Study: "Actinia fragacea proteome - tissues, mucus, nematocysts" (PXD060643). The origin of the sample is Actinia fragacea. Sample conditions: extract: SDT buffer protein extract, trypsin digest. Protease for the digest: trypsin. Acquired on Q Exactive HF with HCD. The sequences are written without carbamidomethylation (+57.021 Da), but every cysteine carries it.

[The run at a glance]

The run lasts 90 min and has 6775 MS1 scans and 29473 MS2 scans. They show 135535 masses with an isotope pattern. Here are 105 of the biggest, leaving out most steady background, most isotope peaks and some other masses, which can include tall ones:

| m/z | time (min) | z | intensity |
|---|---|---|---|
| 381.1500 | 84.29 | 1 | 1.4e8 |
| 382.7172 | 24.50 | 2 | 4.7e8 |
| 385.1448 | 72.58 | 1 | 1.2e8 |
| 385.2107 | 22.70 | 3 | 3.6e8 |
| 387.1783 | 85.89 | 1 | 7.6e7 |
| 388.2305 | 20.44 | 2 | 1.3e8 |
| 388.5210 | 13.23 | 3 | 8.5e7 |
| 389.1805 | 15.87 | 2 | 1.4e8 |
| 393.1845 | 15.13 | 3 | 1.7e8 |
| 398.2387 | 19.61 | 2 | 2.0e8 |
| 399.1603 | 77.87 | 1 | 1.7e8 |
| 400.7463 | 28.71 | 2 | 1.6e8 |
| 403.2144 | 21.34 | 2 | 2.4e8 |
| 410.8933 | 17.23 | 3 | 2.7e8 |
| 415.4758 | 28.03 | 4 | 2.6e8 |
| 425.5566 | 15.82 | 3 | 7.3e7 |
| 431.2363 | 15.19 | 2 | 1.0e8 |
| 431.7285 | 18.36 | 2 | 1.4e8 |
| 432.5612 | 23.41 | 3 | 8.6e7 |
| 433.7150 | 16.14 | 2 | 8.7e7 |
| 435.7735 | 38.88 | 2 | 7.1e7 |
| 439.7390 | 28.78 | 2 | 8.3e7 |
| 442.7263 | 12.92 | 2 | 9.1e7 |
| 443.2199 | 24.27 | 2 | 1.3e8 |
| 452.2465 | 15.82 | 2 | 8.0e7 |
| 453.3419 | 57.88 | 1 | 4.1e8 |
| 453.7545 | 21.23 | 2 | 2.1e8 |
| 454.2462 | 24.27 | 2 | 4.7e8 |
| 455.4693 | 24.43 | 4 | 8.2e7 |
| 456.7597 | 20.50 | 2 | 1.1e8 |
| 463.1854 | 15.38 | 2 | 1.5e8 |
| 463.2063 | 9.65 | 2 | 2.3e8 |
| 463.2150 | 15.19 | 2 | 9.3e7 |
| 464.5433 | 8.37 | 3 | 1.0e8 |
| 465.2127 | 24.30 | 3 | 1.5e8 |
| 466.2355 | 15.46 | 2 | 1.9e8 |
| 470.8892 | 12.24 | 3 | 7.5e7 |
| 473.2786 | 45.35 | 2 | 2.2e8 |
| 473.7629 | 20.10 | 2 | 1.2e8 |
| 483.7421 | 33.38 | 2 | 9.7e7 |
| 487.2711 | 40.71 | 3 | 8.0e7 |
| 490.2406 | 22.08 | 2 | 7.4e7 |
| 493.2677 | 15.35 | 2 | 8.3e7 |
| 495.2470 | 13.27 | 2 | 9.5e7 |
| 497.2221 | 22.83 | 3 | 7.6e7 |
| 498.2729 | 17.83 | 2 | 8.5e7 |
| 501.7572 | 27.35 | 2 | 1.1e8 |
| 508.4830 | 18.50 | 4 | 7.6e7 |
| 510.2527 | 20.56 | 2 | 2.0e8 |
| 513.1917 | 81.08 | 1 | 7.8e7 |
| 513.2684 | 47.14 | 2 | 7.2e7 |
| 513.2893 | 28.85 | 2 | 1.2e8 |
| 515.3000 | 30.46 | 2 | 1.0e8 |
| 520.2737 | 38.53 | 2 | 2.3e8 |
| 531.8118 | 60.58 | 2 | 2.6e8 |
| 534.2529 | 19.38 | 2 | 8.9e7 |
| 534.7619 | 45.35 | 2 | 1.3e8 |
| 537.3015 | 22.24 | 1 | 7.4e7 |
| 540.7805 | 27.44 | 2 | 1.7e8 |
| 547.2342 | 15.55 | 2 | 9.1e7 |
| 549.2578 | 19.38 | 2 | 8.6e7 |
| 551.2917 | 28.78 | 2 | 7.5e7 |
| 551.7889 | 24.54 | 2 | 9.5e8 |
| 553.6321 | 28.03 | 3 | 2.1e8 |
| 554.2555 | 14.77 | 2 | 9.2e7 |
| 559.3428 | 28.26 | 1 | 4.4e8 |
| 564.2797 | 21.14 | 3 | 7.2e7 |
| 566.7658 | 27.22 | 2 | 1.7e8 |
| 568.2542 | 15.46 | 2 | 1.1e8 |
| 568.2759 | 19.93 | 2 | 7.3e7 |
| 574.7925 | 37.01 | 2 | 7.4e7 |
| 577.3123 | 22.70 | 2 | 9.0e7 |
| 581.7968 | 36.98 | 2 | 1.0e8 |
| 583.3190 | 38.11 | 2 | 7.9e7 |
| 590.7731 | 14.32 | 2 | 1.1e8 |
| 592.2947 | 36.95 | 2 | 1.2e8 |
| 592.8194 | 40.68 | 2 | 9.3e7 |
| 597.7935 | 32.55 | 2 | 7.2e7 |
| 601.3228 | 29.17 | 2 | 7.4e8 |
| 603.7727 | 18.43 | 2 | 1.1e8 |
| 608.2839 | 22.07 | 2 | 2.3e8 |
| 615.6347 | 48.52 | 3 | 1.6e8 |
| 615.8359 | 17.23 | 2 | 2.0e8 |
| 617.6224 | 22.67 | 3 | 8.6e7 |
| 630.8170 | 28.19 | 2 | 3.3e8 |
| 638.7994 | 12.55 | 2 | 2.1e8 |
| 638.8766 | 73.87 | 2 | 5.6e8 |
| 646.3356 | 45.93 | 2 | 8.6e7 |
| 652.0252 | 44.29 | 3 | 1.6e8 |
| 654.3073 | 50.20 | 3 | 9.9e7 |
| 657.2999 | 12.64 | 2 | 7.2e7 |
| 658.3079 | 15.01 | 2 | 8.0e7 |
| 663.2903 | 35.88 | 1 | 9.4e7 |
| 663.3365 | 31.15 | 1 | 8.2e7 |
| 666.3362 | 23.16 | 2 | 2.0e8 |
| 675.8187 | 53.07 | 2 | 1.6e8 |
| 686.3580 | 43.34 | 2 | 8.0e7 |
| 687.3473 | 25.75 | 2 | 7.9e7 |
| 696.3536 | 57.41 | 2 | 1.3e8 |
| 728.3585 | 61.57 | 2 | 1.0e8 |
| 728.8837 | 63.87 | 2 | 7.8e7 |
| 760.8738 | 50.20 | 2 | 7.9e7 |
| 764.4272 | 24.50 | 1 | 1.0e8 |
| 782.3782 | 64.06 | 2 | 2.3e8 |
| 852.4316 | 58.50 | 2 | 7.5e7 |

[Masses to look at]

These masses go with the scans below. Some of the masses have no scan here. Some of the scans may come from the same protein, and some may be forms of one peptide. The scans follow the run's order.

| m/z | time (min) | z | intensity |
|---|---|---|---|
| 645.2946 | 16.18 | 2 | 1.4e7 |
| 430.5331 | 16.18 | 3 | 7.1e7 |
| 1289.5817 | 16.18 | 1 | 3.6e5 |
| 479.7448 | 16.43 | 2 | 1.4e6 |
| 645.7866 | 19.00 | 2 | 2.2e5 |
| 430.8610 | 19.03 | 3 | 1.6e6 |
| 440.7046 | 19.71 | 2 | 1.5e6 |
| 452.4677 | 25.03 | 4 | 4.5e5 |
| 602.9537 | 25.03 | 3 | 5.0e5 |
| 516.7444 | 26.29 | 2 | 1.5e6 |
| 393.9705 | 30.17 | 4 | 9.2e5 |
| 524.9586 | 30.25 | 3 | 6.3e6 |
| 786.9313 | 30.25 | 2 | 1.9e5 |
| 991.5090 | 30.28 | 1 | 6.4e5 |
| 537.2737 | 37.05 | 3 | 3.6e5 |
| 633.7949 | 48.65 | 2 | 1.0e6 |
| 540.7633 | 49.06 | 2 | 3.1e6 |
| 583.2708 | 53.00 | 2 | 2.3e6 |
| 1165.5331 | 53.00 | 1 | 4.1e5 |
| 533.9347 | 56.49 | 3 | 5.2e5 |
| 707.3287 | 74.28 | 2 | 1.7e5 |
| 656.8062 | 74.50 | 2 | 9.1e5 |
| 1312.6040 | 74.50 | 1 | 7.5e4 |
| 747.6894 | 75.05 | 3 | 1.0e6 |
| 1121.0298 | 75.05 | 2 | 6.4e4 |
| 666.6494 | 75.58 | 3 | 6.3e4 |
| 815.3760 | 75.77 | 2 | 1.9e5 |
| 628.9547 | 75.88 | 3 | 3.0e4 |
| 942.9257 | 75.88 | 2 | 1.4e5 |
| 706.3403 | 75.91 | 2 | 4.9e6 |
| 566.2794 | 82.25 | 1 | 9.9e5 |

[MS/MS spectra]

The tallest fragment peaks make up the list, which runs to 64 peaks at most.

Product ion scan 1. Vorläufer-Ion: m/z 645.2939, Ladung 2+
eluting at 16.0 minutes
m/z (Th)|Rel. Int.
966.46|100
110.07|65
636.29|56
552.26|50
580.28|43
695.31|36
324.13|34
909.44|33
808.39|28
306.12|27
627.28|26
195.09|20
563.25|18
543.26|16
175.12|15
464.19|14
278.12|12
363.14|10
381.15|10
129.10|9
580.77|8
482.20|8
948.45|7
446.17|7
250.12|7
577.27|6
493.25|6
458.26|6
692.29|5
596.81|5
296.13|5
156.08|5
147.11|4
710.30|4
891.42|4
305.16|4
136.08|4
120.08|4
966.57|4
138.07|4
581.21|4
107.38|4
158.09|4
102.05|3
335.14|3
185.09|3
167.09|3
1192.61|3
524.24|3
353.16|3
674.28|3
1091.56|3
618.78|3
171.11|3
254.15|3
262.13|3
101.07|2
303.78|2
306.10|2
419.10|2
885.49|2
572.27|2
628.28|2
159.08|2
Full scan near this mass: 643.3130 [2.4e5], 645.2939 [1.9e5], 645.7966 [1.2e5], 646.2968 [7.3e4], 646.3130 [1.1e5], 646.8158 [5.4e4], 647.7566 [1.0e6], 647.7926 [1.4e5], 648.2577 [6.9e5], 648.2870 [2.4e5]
Shortlist:
1. EGHGTIDSGNFR (prob. 0.99)
Source protein: Myosin-2 essential light chain-like (LOC116306524, A0A6P8J4P7, Actinia tenebrosa)
Assigned peaks: 175.12 [y1], 493.25 [y4], 580.28 [y5], 695.31 [y6], 808.39 [y7], 909.44 [y8], 966.46 [y9], 552.26 [y10^2+], 580.77 [y11^2+], 324.13 [b3], 381.15 [b4], 482.20 [b5], 710.30 [b7], 158.09 [y1-NH3], 305.16 [y2-NH3], 563.25 [y5-NH3], 891.42 [y8-H2O], 948.45 [y9-H2O], 543.26 [y10-H2O^2+], 306.12 [b3-H2O], 363.14 [b4-H2O], 464.19 [b5-H2O], 577.27 [b6-H2O], 692.29 [b7-H2O], 102.05 [a1], 159.08 [a2], 296.13 [a3], 353.16 [a4], 636.29 [precursor-H2O^2+], 167.09 [internal GH-CO], 195.09 [internal GH], 110.07 [immonium H], 120.08 [immonium F]

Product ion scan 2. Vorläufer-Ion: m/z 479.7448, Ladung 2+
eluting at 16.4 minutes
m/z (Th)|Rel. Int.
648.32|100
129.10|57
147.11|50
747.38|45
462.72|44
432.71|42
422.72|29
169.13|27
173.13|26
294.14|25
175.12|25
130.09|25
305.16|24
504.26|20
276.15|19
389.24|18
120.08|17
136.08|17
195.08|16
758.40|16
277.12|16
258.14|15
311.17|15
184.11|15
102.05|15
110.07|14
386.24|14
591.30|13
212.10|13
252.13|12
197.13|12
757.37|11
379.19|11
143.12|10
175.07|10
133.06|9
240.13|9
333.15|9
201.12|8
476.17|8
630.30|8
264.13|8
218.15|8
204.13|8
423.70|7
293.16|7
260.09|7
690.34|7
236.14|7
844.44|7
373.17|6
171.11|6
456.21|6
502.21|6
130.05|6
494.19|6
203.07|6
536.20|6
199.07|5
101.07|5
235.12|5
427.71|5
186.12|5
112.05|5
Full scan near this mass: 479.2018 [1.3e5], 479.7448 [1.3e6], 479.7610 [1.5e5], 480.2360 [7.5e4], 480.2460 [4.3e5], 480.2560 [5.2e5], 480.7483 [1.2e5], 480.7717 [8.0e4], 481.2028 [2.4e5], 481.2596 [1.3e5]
Shortlist:
1. NPVGSDLEK (prob. 0.99)
Source protein: Myosin-2 essential light chain-like (LOC116306524, A0A6P8J4P7, Actinia tenebrosa)
Assigned peaks: 147.11 [y1], 276.15 [y2], 389.24 [y3], 504.26 [y4], 591.30 [y5], 648.32 [y6], 747.38 [y7], 844.44 [y8], 422.72 [y8^2+], 212.10 [b2], 311.17 [b3], 129.10 [y1-H2O], 130.09 [y1-NH3], 258.14 [y2-H2O], 630.30 [y6-H2O], 195.08 [b2-NH3], 293.16 [b3-H2O], 294.14 [b3-NH3], 184.11 [a2], 169.13 [internal PV-CO], 175.07 [internal SD-CO], 197.13 [internal PV], 203.07 [internal SD], 260.09 [internal GSD], 373.17 [internal GSDL], 456.21 [internal PVGSD], 102.05 [immonium E]

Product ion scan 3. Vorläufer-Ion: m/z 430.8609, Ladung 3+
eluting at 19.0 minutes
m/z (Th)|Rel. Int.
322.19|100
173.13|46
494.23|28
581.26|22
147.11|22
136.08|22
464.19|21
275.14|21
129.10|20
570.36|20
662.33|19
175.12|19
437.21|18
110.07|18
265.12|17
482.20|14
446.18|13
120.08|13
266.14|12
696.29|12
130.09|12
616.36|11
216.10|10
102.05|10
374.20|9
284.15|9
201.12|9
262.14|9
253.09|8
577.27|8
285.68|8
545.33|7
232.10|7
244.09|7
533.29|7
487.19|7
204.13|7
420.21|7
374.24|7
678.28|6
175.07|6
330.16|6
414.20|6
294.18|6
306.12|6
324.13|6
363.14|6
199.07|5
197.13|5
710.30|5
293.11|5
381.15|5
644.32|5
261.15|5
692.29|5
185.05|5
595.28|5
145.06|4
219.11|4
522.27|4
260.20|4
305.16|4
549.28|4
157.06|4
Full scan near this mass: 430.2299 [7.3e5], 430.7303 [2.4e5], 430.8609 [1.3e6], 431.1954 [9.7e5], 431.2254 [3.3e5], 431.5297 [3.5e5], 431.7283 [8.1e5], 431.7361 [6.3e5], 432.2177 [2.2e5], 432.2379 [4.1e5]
Relative to scan 1, this peptide measures about 0.99 Da heavier. Recurring here: scan 1's b3, b4, b5, b7 and y1. Shifted by that mass: scan 1's y4 to 494.23, y5 to 581.26, y6 to 696.29.
Shortlist:
1. EGHGTIDSGN[Deamidated]FR (prob. 0.99)
Source protein: Myosin-2 essential light chain-like (LOC116306524, A0A6P8J4P7, Actinia tenebrosa)
Assigned peaks: 175.12 [y1], 322.19 [y2], 437.21 [y3], 219.11 [y3^2+], 494.23 [y4], 581.26 [y5], 696.29 [y6], 324.13 [b3], 381.15 [b4], 482.20 [b5], 595.28 [b6], 710.30 [b7], 305.16 [y2-NH3], 678.28 [y6-H2O], 306.12 [b3-H2O], 363.14 [b4-H2O], 464.19 [b5-H2O], 577.27 [b6-H2O], 692.29 [b7-H2O], 102.05 [a1], 145.06 [internal SG], 330.16 [internal TID], 110.07 [immonium H], 120.08 [immonium F]

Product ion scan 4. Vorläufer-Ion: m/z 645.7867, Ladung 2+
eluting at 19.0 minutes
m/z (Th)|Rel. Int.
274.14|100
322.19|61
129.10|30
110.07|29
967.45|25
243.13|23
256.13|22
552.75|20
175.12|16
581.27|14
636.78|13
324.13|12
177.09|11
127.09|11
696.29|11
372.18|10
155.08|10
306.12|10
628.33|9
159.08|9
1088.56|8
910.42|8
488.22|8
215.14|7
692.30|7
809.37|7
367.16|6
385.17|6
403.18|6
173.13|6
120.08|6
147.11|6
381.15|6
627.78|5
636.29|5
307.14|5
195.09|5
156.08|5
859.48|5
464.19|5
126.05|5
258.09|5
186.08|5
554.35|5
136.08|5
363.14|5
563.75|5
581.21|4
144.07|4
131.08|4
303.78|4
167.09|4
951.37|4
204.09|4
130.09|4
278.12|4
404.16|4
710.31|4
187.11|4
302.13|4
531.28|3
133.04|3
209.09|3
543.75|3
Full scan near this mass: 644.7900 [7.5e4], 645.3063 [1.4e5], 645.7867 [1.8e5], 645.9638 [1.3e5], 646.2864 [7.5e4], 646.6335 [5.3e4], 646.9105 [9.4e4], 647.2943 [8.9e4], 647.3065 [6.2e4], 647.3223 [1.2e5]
The same neutral mass as scan 3, in a different charge state and at about the same time. The peaks in common include that scan's b3, b4, b7, y1, y2, y5 and y6.
Shortlist:
1. EGHGTIDSGN[Deamidated]FR (prob. 0.99)
Source protein: Myosin-2 essential light chain-like (LOC116306524, A0A6P8J4P7, Actinia tenebrosa)
Assigned peaks: 175.12 [y1], 322.19 [y2], 581.27 [y5], 696.29 [y6], 809.37 [y7], 910.42 [y8], 967.45 [y9], 552.75 [y10^2+], 324.13 [b3], 381.15 [b4], 710.31 [b7], 543.75 [y10-H2O^2+], 306.12 [b3-H2O], 363.14 [b4-H2O], 464.19 [b5-H2O], 692.30 [b7-H2O], 951.37 [b10-H2O], 159.08 [a2], 636.78 [precursor-H2O^2+], 167.09 [internal GH-CO], 195.09 [internal GH], 215.14 [internal TI], 110.07 [immonium H], 120.08 [immonium F]

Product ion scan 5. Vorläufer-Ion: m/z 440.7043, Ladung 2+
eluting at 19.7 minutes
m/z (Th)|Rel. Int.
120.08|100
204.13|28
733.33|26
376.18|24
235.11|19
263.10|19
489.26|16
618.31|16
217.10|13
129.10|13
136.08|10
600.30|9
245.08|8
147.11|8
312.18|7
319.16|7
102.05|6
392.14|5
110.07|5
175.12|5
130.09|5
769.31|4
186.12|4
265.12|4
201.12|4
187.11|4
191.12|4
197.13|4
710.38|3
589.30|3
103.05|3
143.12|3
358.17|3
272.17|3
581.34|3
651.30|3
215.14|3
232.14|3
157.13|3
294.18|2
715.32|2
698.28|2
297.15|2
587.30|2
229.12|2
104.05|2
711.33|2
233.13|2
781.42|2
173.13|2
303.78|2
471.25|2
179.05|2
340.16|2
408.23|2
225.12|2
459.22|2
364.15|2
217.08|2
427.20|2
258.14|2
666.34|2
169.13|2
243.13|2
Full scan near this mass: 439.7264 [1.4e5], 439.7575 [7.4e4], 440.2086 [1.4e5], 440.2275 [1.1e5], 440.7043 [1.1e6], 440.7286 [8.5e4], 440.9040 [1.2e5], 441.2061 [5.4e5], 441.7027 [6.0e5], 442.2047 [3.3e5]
Shortlist:
1. FDEIGDGK (prob. 0.99)
Source protein: Myosin-2 essential light chain-like (LOC116306524, A0A6P8J4P7, Actinia tenebrosa)
Assigned peaks: 147.11 [y1], 204.13 [y2], 319.16 [y3], 376.18 [y4], 489.26 [y5], 618.31 [y6], 733.33 [y7], 263.10 [b2], 392.14 [b3], 129.10 [y1-H2O], 130.09 [y1-NH3], 186.12 [y2-H2O], 187.11 [y2-NH3], 358.17 [y4-H2O], 471.25 [y5-H2O], 600.30 [y6-H2O], 715.32 [y7-H2O], 235.11 [a2], 364.15 [a3], 215.14 [internal EI-CO], 217.08 [internal DE-CO], 225.12 [internal EI-H2O], 243.13 [internal EI], 245.08 [internal DE], 102.05 [immonium E], 120.08 [immonium F]

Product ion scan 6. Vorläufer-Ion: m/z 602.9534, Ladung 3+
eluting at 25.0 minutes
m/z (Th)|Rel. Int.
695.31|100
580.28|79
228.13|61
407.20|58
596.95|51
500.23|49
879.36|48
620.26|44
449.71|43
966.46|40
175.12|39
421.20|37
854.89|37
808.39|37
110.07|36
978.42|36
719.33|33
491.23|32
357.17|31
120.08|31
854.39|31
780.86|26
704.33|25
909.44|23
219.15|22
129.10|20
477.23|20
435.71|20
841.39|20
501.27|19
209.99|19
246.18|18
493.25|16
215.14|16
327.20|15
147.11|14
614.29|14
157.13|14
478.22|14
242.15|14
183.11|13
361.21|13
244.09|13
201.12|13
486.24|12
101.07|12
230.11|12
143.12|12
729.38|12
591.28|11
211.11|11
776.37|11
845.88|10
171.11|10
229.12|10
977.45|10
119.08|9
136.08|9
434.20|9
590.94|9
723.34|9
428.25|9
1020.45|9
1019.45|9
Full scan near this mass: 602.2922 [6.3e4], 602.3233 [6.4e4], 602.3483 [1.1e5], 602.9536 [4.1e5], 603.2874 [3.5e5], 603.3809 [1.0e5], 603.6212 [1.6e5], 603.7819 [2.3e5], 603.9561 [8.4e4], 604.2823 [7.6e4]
Relative to scan 1, the neutral mass is about 517.27 Da heavier. Recurring here: that scan's y1, y4, y5, y6, y7, y8 and y9. Shifted by that mass: scan 1's b3 to 841.39 (b7 here).
Shortlist:
1. VFDREGHGTIDSGNFR (prob. 0.99)
Source protein: Myosin-2 essential light chain-like (LOC116306524, A0A6P8J4P7, Actinia tenebrosa)
Assigned peaks: 175.12 [y1], 493.25 [y4], 580.28 [y5], 695.31 [y6], 808.39 [y7], 909.44 [y8], 966.46 [y9], 723.34 [y13^2+], 780.86 [y14^2+], 854.39 [y15^2+], 704.33 [b6], 841.39 [b7], 421.20 [b7^2+], 449.71 [b8^2+], 500.23 [b9^2+], 614.29 [b11^2+], 845.88 [y15-NH3^2+], 491.23 [b9-H2O^2+], 219.15 [a2], 596.95 [precursor-H2O^3+], 201.12 [internal ID-CO], 215.14 [internal TI], 229.12 [internal ID], 110.07 [immonium H], 120.08 [immonium F], 854.89 [y15^2+ 13C]

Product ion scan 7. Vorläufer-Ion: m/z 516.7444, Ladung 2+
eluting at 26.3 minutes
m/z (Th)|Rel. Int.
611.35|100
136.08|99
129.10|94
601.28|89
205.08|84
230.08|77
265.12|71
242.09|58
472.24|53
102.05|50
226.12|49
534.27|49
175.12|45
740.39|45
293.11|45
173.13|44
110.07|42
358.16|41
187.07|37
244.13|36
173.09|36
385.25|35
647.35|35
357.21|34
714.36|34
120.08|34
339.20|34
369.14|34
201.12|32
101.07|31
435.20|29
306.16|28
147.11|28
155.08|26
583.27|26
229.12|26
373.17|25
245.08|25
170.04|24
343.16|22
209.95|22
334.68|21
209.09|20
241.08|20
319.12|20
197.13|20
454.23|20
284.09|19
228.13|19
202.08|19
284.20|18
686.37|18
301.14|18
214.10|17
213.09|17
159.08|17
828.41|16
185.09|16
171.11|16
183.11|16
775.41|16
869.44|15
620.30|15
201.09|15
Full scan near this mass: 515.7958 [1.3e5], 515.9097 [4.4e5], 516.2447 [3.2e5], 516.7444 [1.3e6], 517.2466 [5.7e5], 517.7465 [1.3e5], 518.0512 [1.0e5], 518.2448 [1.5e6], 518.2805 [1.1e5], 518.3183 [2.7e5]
Shortlist:
1. DKLDEINDA (prob. 0.99)
Source protein: Myosin-2 essential light chain-like (LOC116306524, A0A6P8J4P7, Actinia tenebrosa)
Assigned peaks: 205.08 [y2], 319.12 [y3], 244.13 [b2], 357.21 [b3], 472.24 [b4], 601.28 [b5], 714.36 [b6], 828.41 [b7], 187.07 [y2-H2O], 226.12 [b2-H2O], 339.20 [b3-H2O], 454.23 [b4-H2O], 583.27 [b5-H2O], 686.37 [a6], 343.16 [internal IND], 358.16 [internal LDE], 102.05 [immonium E]

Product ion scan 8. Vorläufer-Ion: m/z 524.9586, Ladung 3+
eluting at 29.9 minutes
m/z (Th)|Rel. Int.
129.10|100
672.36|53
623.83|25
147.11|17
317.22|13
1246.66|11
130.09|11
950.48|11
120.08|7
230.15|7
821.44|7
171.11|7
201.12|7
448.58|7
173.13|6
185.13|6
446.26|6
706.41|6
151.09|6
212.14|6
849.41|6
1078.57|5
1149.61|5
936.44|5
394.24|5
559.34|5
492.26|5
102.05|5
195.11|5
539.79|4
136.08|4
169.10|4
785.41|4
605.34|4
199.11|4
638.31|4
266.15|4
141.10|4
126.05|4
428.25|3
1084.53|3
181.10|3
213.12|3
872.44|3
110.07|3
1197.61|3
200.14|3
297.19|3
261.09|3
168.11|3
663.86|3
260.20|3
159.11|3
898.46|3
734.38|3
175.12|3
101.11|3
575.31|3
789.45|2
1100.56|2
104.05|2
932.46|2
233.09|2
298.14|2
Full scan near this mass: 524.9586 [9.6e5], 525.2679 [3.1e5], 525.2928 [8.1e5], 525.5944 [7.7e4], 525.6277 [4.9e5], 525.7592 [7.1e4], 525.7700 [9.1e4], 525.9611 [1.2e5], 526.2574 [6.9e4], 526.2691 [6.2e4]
Shortlist:
1. KTPPAKEDFLEGLK (prob. 0.99)
Source protein: Myosin-2 essential light chain-like (LOC116306524, A0A6P8J4P7, Actinia tenebrosa)
Assigned peaks: 147.11 [y1], 260.20 [y2], 317.22 [y3], 159.11 [y3^2+], 446.26 [y4], 559.34 [y5], 706.41 [y6], 821.44 [y7], 950.48 [y8], 1078.57 [y9], 539.79 [y9^2+], 1149.61 [y10], 575.31 [y10^2+], 1246.66 [y11], 623.83 [y11^2+], 672.36 [y12^2+], 448.58 [y12^3+], 230.15 [b2], 129.10 [y1-H2O], 130.09 [y1-NH3], 428.25 [y4-H2O], 932.46 [y8-H2O], 212.14 [b2-H2O], 213.12 [b2-NH3], 101.11 [a1], 141.10 [internal PA-CO], 169.10 [internal PA], 171.11 [internal GL], 181.10 [internal TP-H2O], 195.11 [internal PP], 199.11 [internal TP], 200.14 [internal AK], 266.15 [internal PPA], 297.19 [internal PAK], 394.24 [internal PPAK], 638.31 [internal PPAKED], 102.05 [immonium E], 120.08 [immonium F]

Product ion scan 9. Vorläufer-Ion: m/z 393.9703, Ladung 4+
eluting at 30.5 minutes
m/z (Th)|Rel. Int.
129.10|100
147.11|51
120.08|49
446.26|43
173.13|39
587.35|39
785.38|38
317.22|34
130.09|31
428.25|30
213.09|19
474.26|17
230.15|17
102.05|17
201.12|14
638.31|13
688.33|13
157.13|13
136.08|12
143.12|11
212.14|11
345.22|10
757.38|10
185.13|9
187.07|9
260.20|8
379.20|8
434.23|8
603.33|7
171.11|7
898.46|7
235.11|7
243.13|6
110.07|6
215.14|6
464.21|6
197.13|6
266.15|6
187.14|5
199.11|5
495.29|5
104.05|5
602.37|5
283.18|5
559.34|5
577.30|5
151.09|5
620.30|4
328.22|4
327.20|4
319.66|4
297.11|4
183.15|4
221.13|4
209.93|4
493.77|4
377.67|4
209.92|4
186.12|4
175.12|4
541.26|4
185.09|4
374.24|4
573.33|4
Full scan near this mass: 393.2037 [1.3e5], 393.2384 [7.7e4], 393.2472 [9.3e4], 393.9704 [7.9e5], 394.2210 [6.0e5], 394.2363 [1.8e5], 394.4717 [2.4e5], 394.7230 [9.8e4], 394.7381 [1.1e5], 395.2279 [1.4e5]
Same neutral mass as scan 8, in a different charge state. The peaks in common include scan 8's b2, y1, y2, y3, y4 and y5.
Shortlist:
1. KTPPAKEDFLEGLK (prob. 0.99)
Source protein: Myosin-2 essential light chain-like (LOC116306524, A0A6P8J4P7, Actinia tenebrosa)
Assigned peaks: 147.11 [y1], 260.20 [y2], 317.22 [y3], 446.26 [y4], 559.34 [y5], 230.15 [b2], 327.20 [b3], 495.29 [b5], 434.23 [b8^2+], 129.10 [y1-H2O], 130.09 [y1-NH3], 428.25 [y4-H2O], 212.14 [b2-H2O], 266.15 [internal PPA], 541.26 [internal PAKED], 638.31 [internal PPAKED], 688.33 [internal PAKEDF], 102.05 [immonium E], 120.08 [immonium F]

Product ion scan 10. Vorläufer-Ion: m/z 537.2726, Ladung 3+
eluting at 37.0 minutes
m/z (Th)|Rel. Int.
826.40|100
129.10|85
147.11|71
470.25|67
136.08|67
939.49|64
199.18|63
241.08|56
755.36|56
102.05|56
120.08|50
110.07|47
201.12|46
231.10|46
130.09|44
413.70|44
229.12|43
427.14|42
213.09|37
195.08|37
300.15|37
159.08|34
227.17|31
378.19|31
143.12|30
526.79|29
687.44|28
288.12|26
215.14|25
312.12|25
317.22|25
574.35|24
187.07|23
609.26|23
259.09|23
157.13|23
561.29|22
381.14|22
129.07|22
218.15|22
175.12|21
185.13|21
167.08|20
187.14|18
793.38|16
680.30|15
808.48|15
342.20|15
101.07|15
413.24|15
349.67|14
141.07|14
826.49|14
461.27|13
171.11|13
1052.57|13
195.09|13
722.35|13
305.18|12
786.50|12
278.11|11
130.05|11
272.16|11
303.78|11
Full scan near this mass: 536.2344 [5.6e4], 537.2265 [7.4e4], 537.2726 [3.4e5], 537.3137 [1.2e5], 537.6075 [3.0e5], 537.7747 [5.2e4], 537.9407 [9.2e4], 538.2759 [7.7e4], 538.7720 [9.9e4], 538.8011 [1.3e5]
Shortlist:
1. EEADIILAGHEDVAK (prob. 0.99)
Source protein: Myosin-2 essential light chain-like (LOC116306524, A0A6P8J4P7, Actinia tenebrosa)
Assigned peaks: 147.11 [y1], 218.15 [y2], 317.22 [y3], 561.29 [y5], 349.67 [y6^2+], 755.36 [y7], 378.19 [y7^2+], 826.40 [y8], 413.70 [y8^2+], 939.49 [y9], 470.25 [y9^2+], 1052.57 [y10], 526.79 [y10^2+], 259.09 [b2], 129.10 [y1-H2O], 130.09 [y1-NH3], 201.12 [y2-NH3], 241.08 [b2-H2O], 312.12 [b3-H2O], 427.14 [b4-H2O], 102.05 [a1], 231.10 [a2], 101.07 [internal AG-CO], 129.07 [internal AG], 143.12 [internal VA-CO], 157.13 [internal LA-CO], 159.08 [internal AD-CO], 171.11 [internal VA], 185.13 [internal LA], 187.07 [internal AD], 195.09 [internal GH], 199.18 [internal II-CO], 227.17 [internal II], 229.12 [internal DI], 300.15 [internal ADI], 342.20 [internal DII], 413.24 [internal ADII], 110.07 [immonium H]

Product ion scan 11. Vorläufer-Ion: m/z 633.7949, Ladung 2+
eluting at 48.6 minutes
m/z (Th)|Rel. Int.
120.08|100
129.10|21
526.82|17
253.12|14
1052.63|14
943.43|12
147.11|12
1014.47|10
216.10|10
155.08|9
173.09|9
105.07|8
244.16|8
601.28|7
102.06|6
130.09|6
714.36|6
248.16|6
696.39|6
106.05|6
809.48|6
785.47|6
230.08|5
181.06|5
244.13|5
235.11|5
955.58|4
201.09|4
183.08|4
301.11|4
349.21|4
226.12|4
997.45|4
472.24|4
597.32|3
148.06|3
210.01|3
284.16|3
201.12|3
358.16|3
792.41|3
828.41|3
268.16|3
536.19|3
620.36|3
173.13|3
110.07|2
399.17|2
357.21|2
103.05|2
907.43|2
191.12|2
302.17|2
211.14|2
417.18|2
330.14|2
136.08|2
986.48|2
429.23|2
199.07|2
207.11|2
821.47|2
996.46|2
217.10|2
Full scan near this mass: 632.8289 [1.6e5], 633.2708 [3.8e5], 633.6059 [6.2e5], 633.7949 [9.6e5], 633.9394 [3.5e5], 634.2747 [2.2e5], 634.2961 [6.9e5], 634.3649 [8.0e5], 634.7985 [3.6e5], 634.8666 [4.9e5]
Relative to scan 7, the neutral mass is about 234.10 Da heavier. Recurring here: that scan's b2, b3, b4, b5, b6 and b7.
Shortlist:
1. DKLDEINDAFS (prob. 0.99)
Source protein: Myosin-2 essential light chain-like (LOC116306524, A0A6P8J4P7, Actinia tenebrosa)
Assigned peaks: 106.05 [y1], 253.12 [y2], 244.13 [b2], 357.21 [b3], 472.24 [b4], 601.28 [b5], 714.36 [b6], 828.41 [b7], 943.43 [b8], 1014.47 [b9], 235.11 [y2-H2O], 226.12 [b2-H2O], 996.46 [b9-H2O], 997.45 [b9-NH3], 986.48 [a9], 230.08 [internal ND], 301.11 [internal NDA], 358.16 [internal LDE], 102.06 [immonium E], 120.08 [immonium F]

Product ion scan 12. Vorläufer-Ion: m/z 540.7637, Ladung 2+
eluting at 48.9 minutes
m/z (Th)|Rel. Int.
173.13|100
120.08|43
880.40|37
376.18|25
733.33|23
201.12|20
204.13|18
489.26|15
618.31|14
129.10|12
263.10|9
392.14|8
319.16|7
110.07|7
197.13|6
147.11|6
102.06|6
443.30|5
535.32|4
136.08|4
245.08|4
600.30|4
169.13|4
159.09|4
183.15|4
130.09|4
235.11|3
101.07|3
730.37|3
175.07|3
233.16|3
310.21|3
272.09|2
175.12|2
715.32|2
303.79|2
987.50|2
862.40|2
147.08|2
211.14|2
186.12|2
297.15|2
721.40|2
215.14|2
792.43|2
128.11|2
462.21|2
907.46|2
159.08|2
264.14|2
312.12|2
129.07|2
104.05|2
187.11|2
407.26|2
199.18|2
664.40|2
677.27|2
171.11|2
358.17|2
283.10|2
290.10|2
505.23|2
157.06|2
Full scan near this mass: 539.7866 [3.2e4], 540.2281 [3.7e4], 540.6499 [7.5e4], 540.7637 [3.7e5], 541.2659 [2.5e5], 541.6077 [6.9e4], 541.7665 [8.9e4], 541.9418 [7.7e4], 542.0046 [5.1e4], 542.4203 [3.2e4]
Against scan 5, the neutral mass is about 200.12 Da heavier. Recurring here: that scan's y1, y2, y3, y4, y5, y6 and y7.
Shortlist:
1. SLFDEIGDGK (prob. 0.99)
Source protein: Myosin-2 essential light chain-like (LOC116306524, A0A6P8J4P7, Actinia tenebrosa)
Assigned peaks: 147.11 [y1], 204.13 [y2], 319.16 [y3], 376.18 [y4], 489.26 [y5], 618.31 [y6], 733.33 [y7], 880.40 [y8], 201.12 [b2], 129.10 [y1-H2O], 130.09 [y1-NH3], 186.12 [y2-H2O], 187.11 [y2-NH3], 358.17 [y4-H2O], 600.30 [y6-H2O], 715.32 [y7-H2O], 862.40 [y8-H2O], 173.13 [a2], 171.11 [internal IG], 235.11 [internal FD-CO], 245.08 [internal DE], 263.10 [internal FD], 392.14 [internal FDE], 505.23 [internal LFDE], 102.06 [immonium E], 120.08 [immonium F]

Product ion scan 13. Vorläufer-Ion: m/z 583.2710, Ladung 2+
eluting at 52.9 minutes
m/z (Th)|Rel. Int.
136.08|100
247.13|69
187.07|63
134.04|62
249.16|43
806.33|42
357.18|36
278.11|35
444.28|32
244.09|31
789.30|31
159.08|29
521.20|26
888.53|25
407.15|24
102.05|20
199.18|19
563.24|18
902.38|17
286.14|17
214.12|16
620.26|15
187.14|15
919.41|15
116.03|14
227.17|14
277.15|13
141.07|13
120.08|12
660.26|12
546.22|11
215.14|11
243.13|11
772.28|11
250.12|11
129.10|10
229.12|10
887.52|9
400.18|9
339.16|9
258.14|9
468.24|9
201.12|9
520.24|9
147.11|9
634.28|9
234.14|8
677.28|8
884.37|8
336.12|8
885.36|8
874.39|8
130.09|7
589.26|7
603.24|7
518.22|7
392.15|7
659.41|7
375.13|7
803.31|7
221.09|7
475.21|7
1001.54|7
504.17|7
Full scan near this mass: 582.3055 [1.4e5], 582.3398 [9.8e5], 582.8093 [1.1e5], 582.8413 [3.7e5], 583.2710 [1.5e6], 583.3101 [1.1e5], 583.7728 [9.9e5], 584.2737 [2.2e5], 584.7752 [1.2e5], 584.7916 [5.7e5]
Shortlist:
1. GEVNYNELID (prob. 0.99)
Source protein: Myosin-2 essential light chain-like (LOC116306524, A0A6P8J4P7, Actinia tenebrosa)
Assigned peaks: 134.04 [y1], 247.13 [y2], 187.07 [b2], 286.14 [b3], 400.18 [b4], 563.24 [b5], 677.28 [b6], 806.33 [b7], 919.41 [b8], 116.03 [y1-H2O], 229.12 [y2-H2O], 546.22 [b5-NH3], 660.26 [b6-NH3], 789.30 [b7-NH3], 902.38 [b8-NH3], 159.08 [a2], 258.14 [a3], 199.18 [internal LI-CO], 214.12 [internal VN], 215.14 [internal EL-CO], 227.17 [internal LI], 243.13 [internal EL], 244.09 [internal NE], 250.12 [internal NY-CO], 278.11 [internal NY], 339.16 [internal NEL-H2O], 357.18 [internal NEL], 392.15 [internal NYN], 407.15 [internal YNE], 520.24 [internal YNEL], 521.20 [internal NYNE], 102.05 [immonium E], 136.08 [immonium Y]

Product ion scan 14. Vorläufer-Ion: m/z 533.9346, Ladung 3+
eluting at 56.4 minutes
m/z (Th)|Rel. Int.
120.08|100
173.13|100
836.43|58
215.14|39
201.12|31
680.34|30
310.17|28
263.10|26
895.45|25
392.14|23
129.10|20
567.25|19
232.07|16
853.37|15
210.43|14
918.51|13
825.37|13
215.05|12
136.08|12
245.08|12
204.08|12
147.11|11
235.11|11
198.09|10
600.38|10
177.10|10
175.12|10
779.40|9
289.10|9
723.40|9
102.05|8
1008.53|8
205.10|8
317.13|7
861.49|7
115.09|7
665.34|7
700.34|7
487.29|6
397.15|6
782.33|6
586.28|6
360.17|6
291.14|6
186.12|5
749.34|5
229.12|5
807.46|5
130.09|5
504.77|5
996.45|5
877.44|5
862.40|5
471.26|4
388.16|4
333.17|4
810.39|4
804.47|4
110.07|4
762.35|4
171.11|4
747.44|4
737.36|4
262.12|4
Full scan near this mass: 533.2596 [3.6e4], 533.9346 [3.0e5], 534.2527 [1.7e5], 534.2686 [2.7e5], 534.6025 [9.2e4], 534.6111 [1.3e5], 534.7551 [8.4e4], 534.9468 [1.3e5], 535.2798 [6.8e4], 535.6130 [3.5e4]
Against scan 12, the neutral mass is about 519.27 Da heavier. Recurring here: scan 12's b2 and y1. Moved by the same mass: that scan's y2 to 723.40 (y6 here), y4 to 895.45 (y8 here), y5 to 1008.53 (y9 here).
Shortlist:
1. SLFDEIGDGKLDYK (prob. 0.85)
Source protein: Myosin-2 essential light chain-like (LOC116306524, A0A6P8J4P7, Actinia tenebrosa)
Assigned peaks: 147.11 [y1], 310.17 [y2], 723.40 [y6], 895.45 [y8], 1008.53 [y9], 504.77 [y9^2+], 700.34 [y12^2+], 201.12 [b2], 129.10 [y1-H2O], 130.09 [y1-NH3], 877.44 [y8-H2O], 173.13 [a2], 392.14 [internal FDE], 102.05 [immonium E], 120.08 [immonium F], 136.08 [immonium Y]

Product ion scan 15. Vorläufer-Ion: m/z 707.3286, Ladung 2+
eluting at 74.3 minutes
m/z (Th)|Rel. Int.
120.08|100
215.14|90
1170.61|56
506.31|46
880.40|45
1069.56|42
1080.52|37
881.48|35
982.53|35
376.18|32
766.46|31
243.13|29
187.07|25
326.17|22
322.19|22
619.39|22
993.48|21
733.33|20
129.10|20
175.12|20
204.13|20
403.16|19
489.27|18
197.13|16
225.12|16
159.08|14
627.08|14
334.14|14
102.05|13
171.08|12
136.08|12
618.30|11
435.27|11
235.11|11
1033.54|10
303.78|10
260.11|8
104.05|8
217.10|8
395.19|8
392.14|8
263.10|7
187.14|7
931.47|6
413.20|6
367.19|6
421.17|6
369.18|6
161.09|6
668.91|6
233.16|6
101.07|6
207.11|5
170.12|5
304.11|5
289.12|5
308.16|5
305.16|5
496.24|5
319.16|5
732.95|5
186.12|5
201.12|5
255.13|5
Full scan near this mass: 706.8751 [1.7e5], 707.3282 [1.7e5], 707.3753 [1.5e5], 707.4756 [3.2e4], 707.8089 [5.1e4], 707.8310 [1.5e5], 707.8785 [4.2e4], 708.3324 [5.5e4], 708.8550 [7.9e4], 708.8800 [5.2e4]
Against scan 12, this peptide measures about 333.13 Da heavier. Shared peaks include scan 12's y2, y3, y4, y5, y6, y7 and y8.
Shortlist:
1. DAFSLFDEIGDGK (prob. 0.99)
Source protein: Myosin-2 essential light chain-like (LOC116306524, A0A6P8J4P7, Actinia tenebrosa)
Assigned peaks: 204.13 [y2], 319.16 [y3], 376.18 [y4], 489.27 [y5], 618.30 [y6], 733.33 [y7], 880.40 [y8], 993.48 [y9], 1080.52 [y10], 187.07 [b2], 334.14 [b3], 421.17 [b4], 129.10 [y1-H2O], 186.12 [y2-H2O], 403.16 [b4-H2O], 159.08 [a2], 392.14 [internal FDE], 102.05 [immonium E], 120.08 [immonium F]

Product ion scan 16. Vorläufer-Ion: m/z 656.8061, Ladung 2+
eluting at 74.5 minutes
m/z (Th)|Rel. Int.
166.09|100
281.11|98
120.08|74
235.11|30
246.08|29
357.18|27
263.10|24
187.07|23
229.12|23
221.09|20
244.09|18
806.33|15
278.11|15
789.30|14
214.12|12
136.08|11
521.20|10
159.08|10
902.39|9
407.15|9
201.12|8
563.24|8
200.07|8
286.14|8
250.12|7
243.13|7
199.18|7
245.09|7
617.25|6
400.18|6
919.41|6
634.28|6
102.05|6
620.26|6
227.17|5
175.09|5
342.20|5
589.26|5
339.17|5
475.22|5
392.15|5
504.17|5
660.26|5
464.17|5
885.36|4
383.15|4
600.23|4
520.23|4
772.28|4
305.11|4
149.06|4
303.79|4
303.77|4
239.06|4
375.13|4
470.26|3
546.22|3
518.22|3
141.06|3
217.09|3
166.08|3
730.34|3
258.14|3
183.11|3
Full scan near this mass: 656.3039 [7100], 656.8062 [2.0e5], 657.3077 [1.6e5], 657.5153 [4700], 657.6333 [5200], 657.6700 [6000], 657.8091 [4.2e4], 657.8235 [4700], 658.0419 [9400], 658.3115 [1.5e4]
Relative to scan 13, this peptide measures about 147.07 Da heavier. The peaks in common include that scan's b2, b3, b4, b5, b7 and b8. Moved by the same mass: scan 13's y1 to 281.11 (y2 here).
Shortlist:
1. GEVNYNELIDF (prob. 0.99)
Source protein: Myosin-2 essential light chain-like (LOC116306524, A0A6P8J4P7, Actinia tenebrosa)
Assigned peaks: 166.09 [y1], 281.11 [y2], 187.07 [b2], 286.14 [b3], 400.18 [b4], 563.24 [b5], 806.33 [b7], 919.41 [b8], 263.10 [y2-H2O], 383.15 [b4-NH3], 546.22 [b5-NH3], 660.26 [b6-NH3], 789.30 [b7-NH3], 902.39 [b8-NH3], 159.08 [a2], 258.14 [a3], 199.18 [internal LI-CO], 201.12 [internal EV-CO], 214.12 [internal VN], 227.17 [internal LI], 229.12 [internal EV], 243.13 [internal EL], 244.09 [internal NE], 250.12 [internal NY-CO], 278.11 [internal NY], 339.17 [internal NEL-H2O], 342.20 [internal LID], 357.18 [internal NEL], 392.15 [internal NYN], 407.15 [internal YNE], 470.26 [internal NELI], 521.20 [internal NYNE], 102.05 [immonium E], 120.08 [immonium F], 136.08 [immonium Y]

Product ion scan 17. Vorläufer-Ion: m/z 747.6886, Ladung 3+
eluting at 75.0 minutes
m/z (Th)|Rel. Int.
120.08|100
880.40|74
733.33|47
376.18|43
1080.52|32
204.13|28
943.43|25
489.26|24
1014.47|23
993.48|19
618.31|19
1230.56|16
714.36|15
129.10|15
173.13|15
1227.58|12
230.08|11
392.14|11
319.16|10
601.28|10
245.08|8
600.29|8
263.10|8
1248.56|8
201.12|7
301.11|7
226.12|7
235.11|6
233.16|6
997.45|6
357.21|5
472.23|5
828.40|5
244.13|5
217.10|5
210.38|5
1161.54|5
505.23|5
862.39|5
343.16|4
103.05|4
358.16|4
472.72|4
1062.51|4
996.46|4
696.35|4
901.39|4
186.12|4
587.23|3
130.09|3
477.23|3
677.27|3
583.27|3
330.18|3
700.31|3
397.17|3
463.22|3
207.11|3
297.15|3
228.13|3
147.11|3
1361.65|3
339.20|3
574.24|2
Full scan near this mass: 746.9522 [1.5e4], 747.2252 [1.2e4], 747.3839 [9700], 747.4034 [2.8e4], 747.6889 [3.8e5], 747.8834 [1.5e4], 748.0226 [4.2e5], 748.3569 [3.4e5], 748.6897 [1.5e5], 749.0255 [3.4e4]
Compared with scan 15, the neutral mass is about 827.40 Da heavier. Shared peaks include scan 15's y3, y4, y5, y6, y7, y8, y9 and y10. Shifted by that mass: scan 15's b2 to 1014.47 (b9 here), b3 to 1161.54 (b10 here), b4 to 1248.56 (b11 here).
Shortlist:
1. DKLDEINDAFSLFDEIGDGK (prob. 0.99)
Source protein: Myosin-2 essential light chain-like (LOC116306524, A0A6P8J4P7, Actinia tenebrosa)
Assigned peaks: 147.11 [y1], 204.13 [y2], 319.16 [y3], 376.18 [y4], 489.26 [y5], 618.31 [y6], 733.33 [y7], 880.40 [y8], 993.48 [y9], 1080.52 [y10], 1227.58 [y11], 244.13 [b2], 357.21 [b3], 472.23 [b4], 601.28 [b5], 714.36 [b6], 828.40 [b7], 943.43 [b8], 1014.47 [b9], 1161.54 [b10], 1248.56 [b11], 1361.65 [b12], 129.10 [y1-H2O], 130.09 [y1-NH3], 186.12 [y2-H2O], 600.29 [y6-H2O], 862.39 [y8-H2O], 1062.51 [y10-H2O], 226.12 [b2-H2O], 339.20 [b3-H2O], 583.27 [b5-H2O], 696.35 [b6-H2O], 463.22 [b8-H2O^2+], 996.46 [b9-H2O], 997.45 [b9-NH3], 1230.56 [b11-H2O], 173.13 [internal SL-CO], 201.12 [internal SL], 207.11 [internal FS-CO], 217.10 [internal FS-H2O], 228.13 [internal IN], 230.08 [internal ND], 235.11 [internal FS], 245.08 [internal DE], 263.10 [internal FD], 301.11 [internal NDA], 343.16 [internal IND], 358.16 [internal LDE], 392.14 [internal FDE], 505.23 [internal LFDE], 120.08 [immonium F]

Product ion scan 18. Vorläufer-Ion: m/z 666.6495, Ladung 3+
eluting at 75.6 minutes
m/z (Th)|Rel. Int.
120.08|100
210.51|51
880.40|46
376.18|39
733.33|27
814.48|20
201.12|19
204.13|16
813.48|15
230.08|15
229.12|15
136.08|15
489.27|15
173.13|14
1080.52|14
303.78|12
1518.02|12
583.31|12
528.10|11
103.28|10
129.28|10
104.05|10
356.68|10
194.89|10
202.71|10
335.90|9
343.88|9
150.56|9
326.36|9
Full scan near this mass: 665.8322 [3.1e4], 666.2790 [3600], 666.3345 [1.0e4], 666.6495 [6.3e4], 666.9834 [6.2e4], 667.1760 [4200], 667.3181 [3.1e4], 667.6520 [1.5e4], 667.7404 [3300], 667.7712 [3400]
Compared with scan 17, the neutral mass is about 243.12 Da lighter. Shared peaks include scan 17's y2, y4, y5, y7, y8 and y10. Shifted by that mass: scan 17's b4 to 229.12 (b2 here).
Shortlist:
1. LDEINDAFSLFDEIGDGK (prob. 0.90)
Source protein: Myosin-2 essential light chain-like (LOC116306524, A0A6P8J4P7, Actinia tenebrosa)
Assigned peaks: 204.13 [y2], 376.18 [y4], 489.27 [y5], 733.33 [y7], 880.40 [y8], 1080.52 [y10], 229.12 [b2], 201.12 [a2], 230.08 [internal ND], 120.08 [immonium F]

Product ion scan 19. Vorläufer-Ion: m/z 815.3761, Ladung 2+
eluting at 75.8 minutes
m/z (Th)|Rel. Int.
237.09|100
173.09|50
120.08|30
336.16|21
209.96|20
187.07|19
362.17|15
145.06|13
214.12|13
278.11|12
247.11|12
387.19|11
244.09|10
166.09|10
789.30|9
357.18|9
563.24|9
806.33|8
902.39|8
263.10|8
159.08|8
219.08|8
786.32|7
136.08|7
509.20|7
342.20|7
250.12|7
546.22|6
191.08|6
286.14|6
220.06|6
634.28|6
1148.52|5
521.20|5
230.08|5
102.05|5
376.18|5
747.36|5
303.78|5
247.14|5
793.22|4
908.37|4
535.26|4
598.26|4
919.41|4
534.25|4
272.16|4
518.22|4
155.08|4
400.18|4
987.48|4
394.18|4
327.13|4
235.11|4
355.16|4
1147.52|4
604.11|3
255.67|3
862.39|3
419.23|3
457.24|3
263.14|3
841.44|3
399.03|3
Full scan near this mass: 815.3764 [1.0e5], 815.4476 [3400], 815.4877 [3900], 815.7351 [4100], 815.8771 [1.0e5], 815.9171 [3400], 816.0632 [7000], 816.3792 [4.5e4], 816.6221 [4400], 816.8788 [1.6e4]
Relative to scan 16, the neutral mass is about 317.14 Da heavier. Recurring here: that scan's b2, b3, b4, b5, b7 and b8. Moved by the same mass: scan 16's y2 to 598.26 (y5 here).
Shortlist:
1. GEVNYNELIDFVM[Oxidation]A (prob. 0.99)
Source protein: Myosin-2 essential light chain-like (LOC116306524, A0A6P8J4P7, Actinia tenebrosa)
Assigned peaks: 237.09 [y2], 336.16 [y3], 598.26 [y5], 187.07 [b2], 286.14 [b3], 400.18 [b4], 563.24 [b5], 806.33 [b7], 919.41 [b8], 1147.52 [b10], 173.09 [y2-CH4SO], 219.08 [y2-H2O], 272.16 [y3-CH4SO], 419.23 [y4-CH4SO], 534.25 [y5-CH4SO], 546.22 [b5-NH3], 789.30 [b7-NH3], 902.39 [b8-NH3], 159.08 [a2], 214.12 [internal VN], 235.11 [internal DF-CO], 244.09 [internal NE], 247.11 [internal VM[Oxidation]], 247.14 [internal FV], 250.12 [internal NY-CO], 263.10 [internal DF], 278.11 [internal NY], 342.20 [internal LID], 357.18 [internal NEL], 362.17 [internal DFV], 376.18 [internal IDF], 394.18 [internal FVM[Oxidation]], 509.20 [internal DFVM[Oxidation]], 521.20 [internal NYNE], 102.05 [immonium E], 120.08 [immonium F], 136.08 [immonium Y]

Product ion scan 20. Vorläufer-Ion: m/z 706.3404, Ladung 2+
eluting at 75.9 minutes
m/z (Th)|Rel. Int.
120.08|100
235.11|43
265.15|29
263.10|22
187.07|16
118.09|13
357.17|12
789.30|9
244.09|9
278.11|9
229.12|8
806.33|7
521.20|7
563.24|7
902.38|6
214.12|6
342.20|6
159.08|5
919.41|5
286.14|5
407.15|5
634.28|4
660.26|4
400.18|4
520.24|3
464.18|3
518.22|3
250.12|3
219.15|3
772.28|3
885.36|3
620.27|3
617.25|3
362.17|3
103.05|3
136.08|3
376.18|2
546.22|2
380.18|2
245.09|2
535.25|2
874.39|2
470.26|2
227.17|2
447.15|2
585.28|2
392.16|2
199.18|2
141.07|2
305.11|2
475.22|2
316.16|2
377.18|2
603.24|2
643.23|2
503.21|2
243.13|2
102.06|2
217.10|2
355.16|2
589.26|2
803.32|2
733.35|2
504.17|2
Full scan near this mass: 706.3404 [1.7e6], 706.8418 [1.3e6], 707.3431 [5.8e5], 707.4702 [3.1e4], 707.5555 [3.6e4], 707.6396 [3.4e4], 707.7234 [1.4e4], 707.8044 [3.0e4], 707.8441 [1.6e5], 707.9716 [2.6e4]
Against scan 16, the neutral mass is about 99.07 Da heavier. Shared peaks include that scan's b2, b3, b4, b5, b7 and b8. Moved by the same mass: scan 16's y1 to 265.15 (y2 here), y2 to 380.18 (y3 here).
Shortlist:
1. GEVNYNELIDFV (prob. 0.99)
Source protein: Myosin-2 essential light chain-like (LOC116306524, A0A6P8J4P7, Actinia tenebrosa)
Assigned peaks: 118.09 [y1], 265.15 [y2], 380.18 [y3], 187.07 [b2], 286.14 [b3], 400.18 [b4], 563.24 [b5], 806.33 [b7], 919.41 [b8], 362.17 [y3-H2O], 546.22 [b5-NH3], 660.26 [b6-NH3], 789.30 [b7-NH3], 902.38 [b8-NH3], 159.08 [a2], 535.25 [a5], 199.18 [internal LI-CO], 214.12 [internal VN], 227.17 [internal LI], 229.12 [internal EV], 235.11 [internal DF-CO], 243.13 [internal EL], 244.09 [internal NE], 250.12 [internal NY-CO], 263.10 [internal DF], 278.11 [internal NY], 342.20 [internal LID], 357.17 [internal NEL], 376.18 [internal IDF], 377.18 [internal VNY], 392.16 [internal NYN], 407.15 [internal YNE], 470.26 [internal NELI], 520.24 [internal YNEL], 521.20 [internal NYNE], 102.06 [immonium E], 120.08 [immonium F], 136.08 [immonium Y]

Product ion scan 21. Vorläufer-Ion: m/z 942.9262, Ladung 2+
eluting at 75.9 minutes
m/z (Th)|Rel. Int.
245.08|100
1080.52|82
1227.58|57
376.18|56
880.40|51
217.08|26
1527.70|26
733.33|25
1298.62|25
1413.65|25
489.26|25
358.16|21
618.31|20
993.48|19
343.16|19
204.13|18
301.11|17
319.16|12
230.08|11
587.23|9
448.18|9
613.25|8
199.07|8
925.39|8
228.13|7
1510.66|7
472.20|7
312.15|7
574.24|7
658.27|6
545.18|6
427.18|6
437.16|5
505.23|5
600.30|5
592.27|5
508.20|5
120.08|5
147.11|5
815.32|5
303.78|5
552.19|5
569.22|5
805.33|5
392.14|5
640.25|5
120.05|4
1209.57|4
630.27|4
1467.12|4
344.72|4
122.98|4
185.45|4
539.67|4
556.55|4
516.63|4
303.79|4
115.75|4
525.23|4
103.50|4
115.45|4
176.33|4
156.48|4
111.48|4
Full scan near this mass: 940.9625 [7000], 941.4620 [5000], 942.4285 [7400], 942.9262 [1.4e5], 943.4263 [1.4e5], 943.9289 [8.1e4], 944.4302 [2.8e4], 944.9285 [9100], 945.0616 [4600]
Compared with scan 18, this peptide measures about 113.09 Da lighter. The peaks in common include scan 18's y2, y4, y5, y7, y8 and y10.
Shortlist:
1. DEINDAFSLFDEIGDGK (prob. 0.99)
Source protein: Myosin-2 essential light chain-like (LOC116306524, A0A6P8J4P7, Actinia tenebrosa)
Assigned peaks: 147.11 [y1], 204.13 [y2], 319.16 [y3], 376.18 [y4], 489.26 [y5], 618.31 [y6], 733.33 [y7], 880.40 [y8], 993.48 [y9], 1080.52 [y10], 1227.58 [y11], 1298.62 [y12], 1413.65 [y13], 1527.70 [y14], 245.08 [b2], 358.16 [b3], 472.20 [b4], 587.23 [b5], 658.27 [b6], 805.33 [b7], 600.30 [y6-H2O], 1209.57 [y11-H2O], 1510.66 [y14-NH3], 569.22 [b5-H2O], 640.25 [b6-H2O], 217.08 [a2], 630.27 [a6], 228.13 [internal IN], 230.08 [internal ND], 301.11 [internal NDA], 343.16 [internal IND], 392.14 [internal FDE], 448.18 [internal NDAF], 505.23 [internal LFDE], 120.08 [immonium F]

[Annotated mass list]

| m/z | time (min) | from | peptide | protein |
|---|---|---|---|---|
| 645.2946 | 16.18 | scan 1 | EGHGTIDSGNFR | Myosin-2 essential light chain-like (A0A6P8J4P7) |
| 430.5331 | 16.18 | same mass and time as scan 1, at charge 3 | EGHGTIDSGNFR | Myosin-2 essential light chain-like (A0A6P8J4P7) |
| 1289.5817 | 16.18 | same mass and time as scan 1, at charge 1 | EGHGTIDSGNFR | Myosin-2 essential light chain-like (A0A6P8J4P7) |
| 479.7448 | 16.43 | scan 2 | NPVGSDLEK | Myosin-2 essential light chain-like (A0A6P8J4P7) |
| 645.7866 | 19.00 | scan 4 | EGHGTIDSGN[Deamidated]FR | Myosin-2 essential light chain-like (A0A6P8J4P7) |
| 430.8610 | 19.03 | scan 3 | EGHGTIDSGN[Deamidated]FR | Myosin-2 essential light chain-like (A0A6P8J4P7) |
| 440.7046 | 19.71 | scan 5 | FDEIGDGK | Myosin-2 essential light chain-like (A0A6P8J4P7) |
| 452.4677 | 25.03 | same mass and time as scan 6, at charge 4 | VFDREGHGTIDSGNFR | Myosin-2 essential light chain-like (A0A6P8J4P7) |
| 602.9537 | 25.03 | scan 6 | VFDREGHGTIDSGNFR | Myosin-2 essential light chain-like (A0A6P8J4P7) |
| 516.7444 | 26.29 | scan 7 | DKLDEINDA | Myosin-2 essential light chain-like (A0A6P8J4P7) |
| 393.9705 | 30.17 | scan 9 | KTPPAKEDFLEGLK | Myosin-2 essential light chain-like (A0A6P8J4P7) |
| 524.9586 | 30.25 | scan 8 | KTPPAKEDFLEGLK | Myosin-2 essential light chain-like (A0A6P8J4P7) |
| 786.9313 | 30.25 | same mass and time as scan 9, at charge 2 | KTPPAKEDFLEGLK | Myosin-2 essential light chain-like (A0A6P8J4P7) |
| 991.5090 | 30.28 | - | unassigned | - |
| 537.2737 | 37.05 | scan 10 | EEADIILAGHEDVAK | Myosin-2 essential light chain-like (A0A6P8J4P7) |
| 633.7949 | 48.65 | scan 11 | DKLDEINDAFS | Myosin-2 essential light chain-like (A0A6P8J4P7) |
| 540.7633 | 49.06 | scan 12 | SLFDEIGDGK | Myosin-2 essential light chain-like (A0A6P8J4P7) |
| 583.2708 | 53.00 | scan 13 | GEVNYNELID | Myosin-2 essential light chain-like (A0A6P8J4P7) |
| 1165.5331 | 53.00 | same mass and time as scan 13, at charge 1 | GEVNYNELID | Myosin-2 essential light chain-like (A0A6P8J4P7) |
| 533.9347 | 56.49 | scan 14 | SLFDEIGDGKLDYK | Myosin-2 essential light chain-like (A0A6P8J4P7) |
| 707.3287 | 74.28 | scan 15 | DAFSLFDEIGDGK | Myosin-2 essential light chain-like (A0A6P8J4P7) |
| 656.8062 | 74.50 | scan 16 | GEVNYNELIDF | Myosin-2 essential light chain-like (A0A6P8J4P7) |
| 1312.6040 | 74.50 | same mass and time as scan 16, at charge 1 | GEVNYNELIDF | Myosin-2 essential light chain-like (A0A6P8J4P7) |
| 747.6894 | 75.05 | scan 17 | DKLDEINDAFSLFDEIGDGK | Myosin-2 essential light chain-like (A0A6P8J4P7) |
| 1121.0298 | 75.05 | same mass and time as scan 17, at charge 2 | DKLDEINDAFSLFDEIGDGK | Myosin-2 essential light chain-like (A0A6P8J4P7) |
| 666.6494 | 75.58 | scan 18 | LDEINDAFSLFDEIGDGK | Myosin-2 essential light chain-like (A0A6P8J4P7) |
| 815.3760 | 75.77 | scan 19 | GEVNYNELIDFVM[Oxidation]A | Myosin-2 essential light chain-like (A0A6P8J4P7) |
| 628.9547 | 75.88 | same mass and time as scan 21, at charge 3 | DEINDAFSLFDEIGDGK | Myosin-2 essential light chain-like (A0A6P8J4P7) |
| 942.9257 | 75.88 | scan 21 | DEINDAFSLFDEIGDGK | Myosin-2 essential light chain-like (A0A6P8J4P7) |
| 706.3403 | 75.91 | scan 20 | GEVNYNELIDFV | Myosin-2 essential light chain-like (A0A6P8J4P7) |
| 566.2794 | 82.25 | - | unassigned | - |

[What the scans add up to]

- Scans 1, 2, 3, 4, 5, 6, 7, 8, 9, 10, 11, 12, 13, 14, 15, 16, 17, 18, 19, 20 and 21: 18 peptides of Myosin-2 essential light chain-like (LOC116306524, A0A6P8J4P7, Actinia tenebrosa). These scans cover residues 7-30, 42-50, 76-105 and 119-147 of its 148 residues.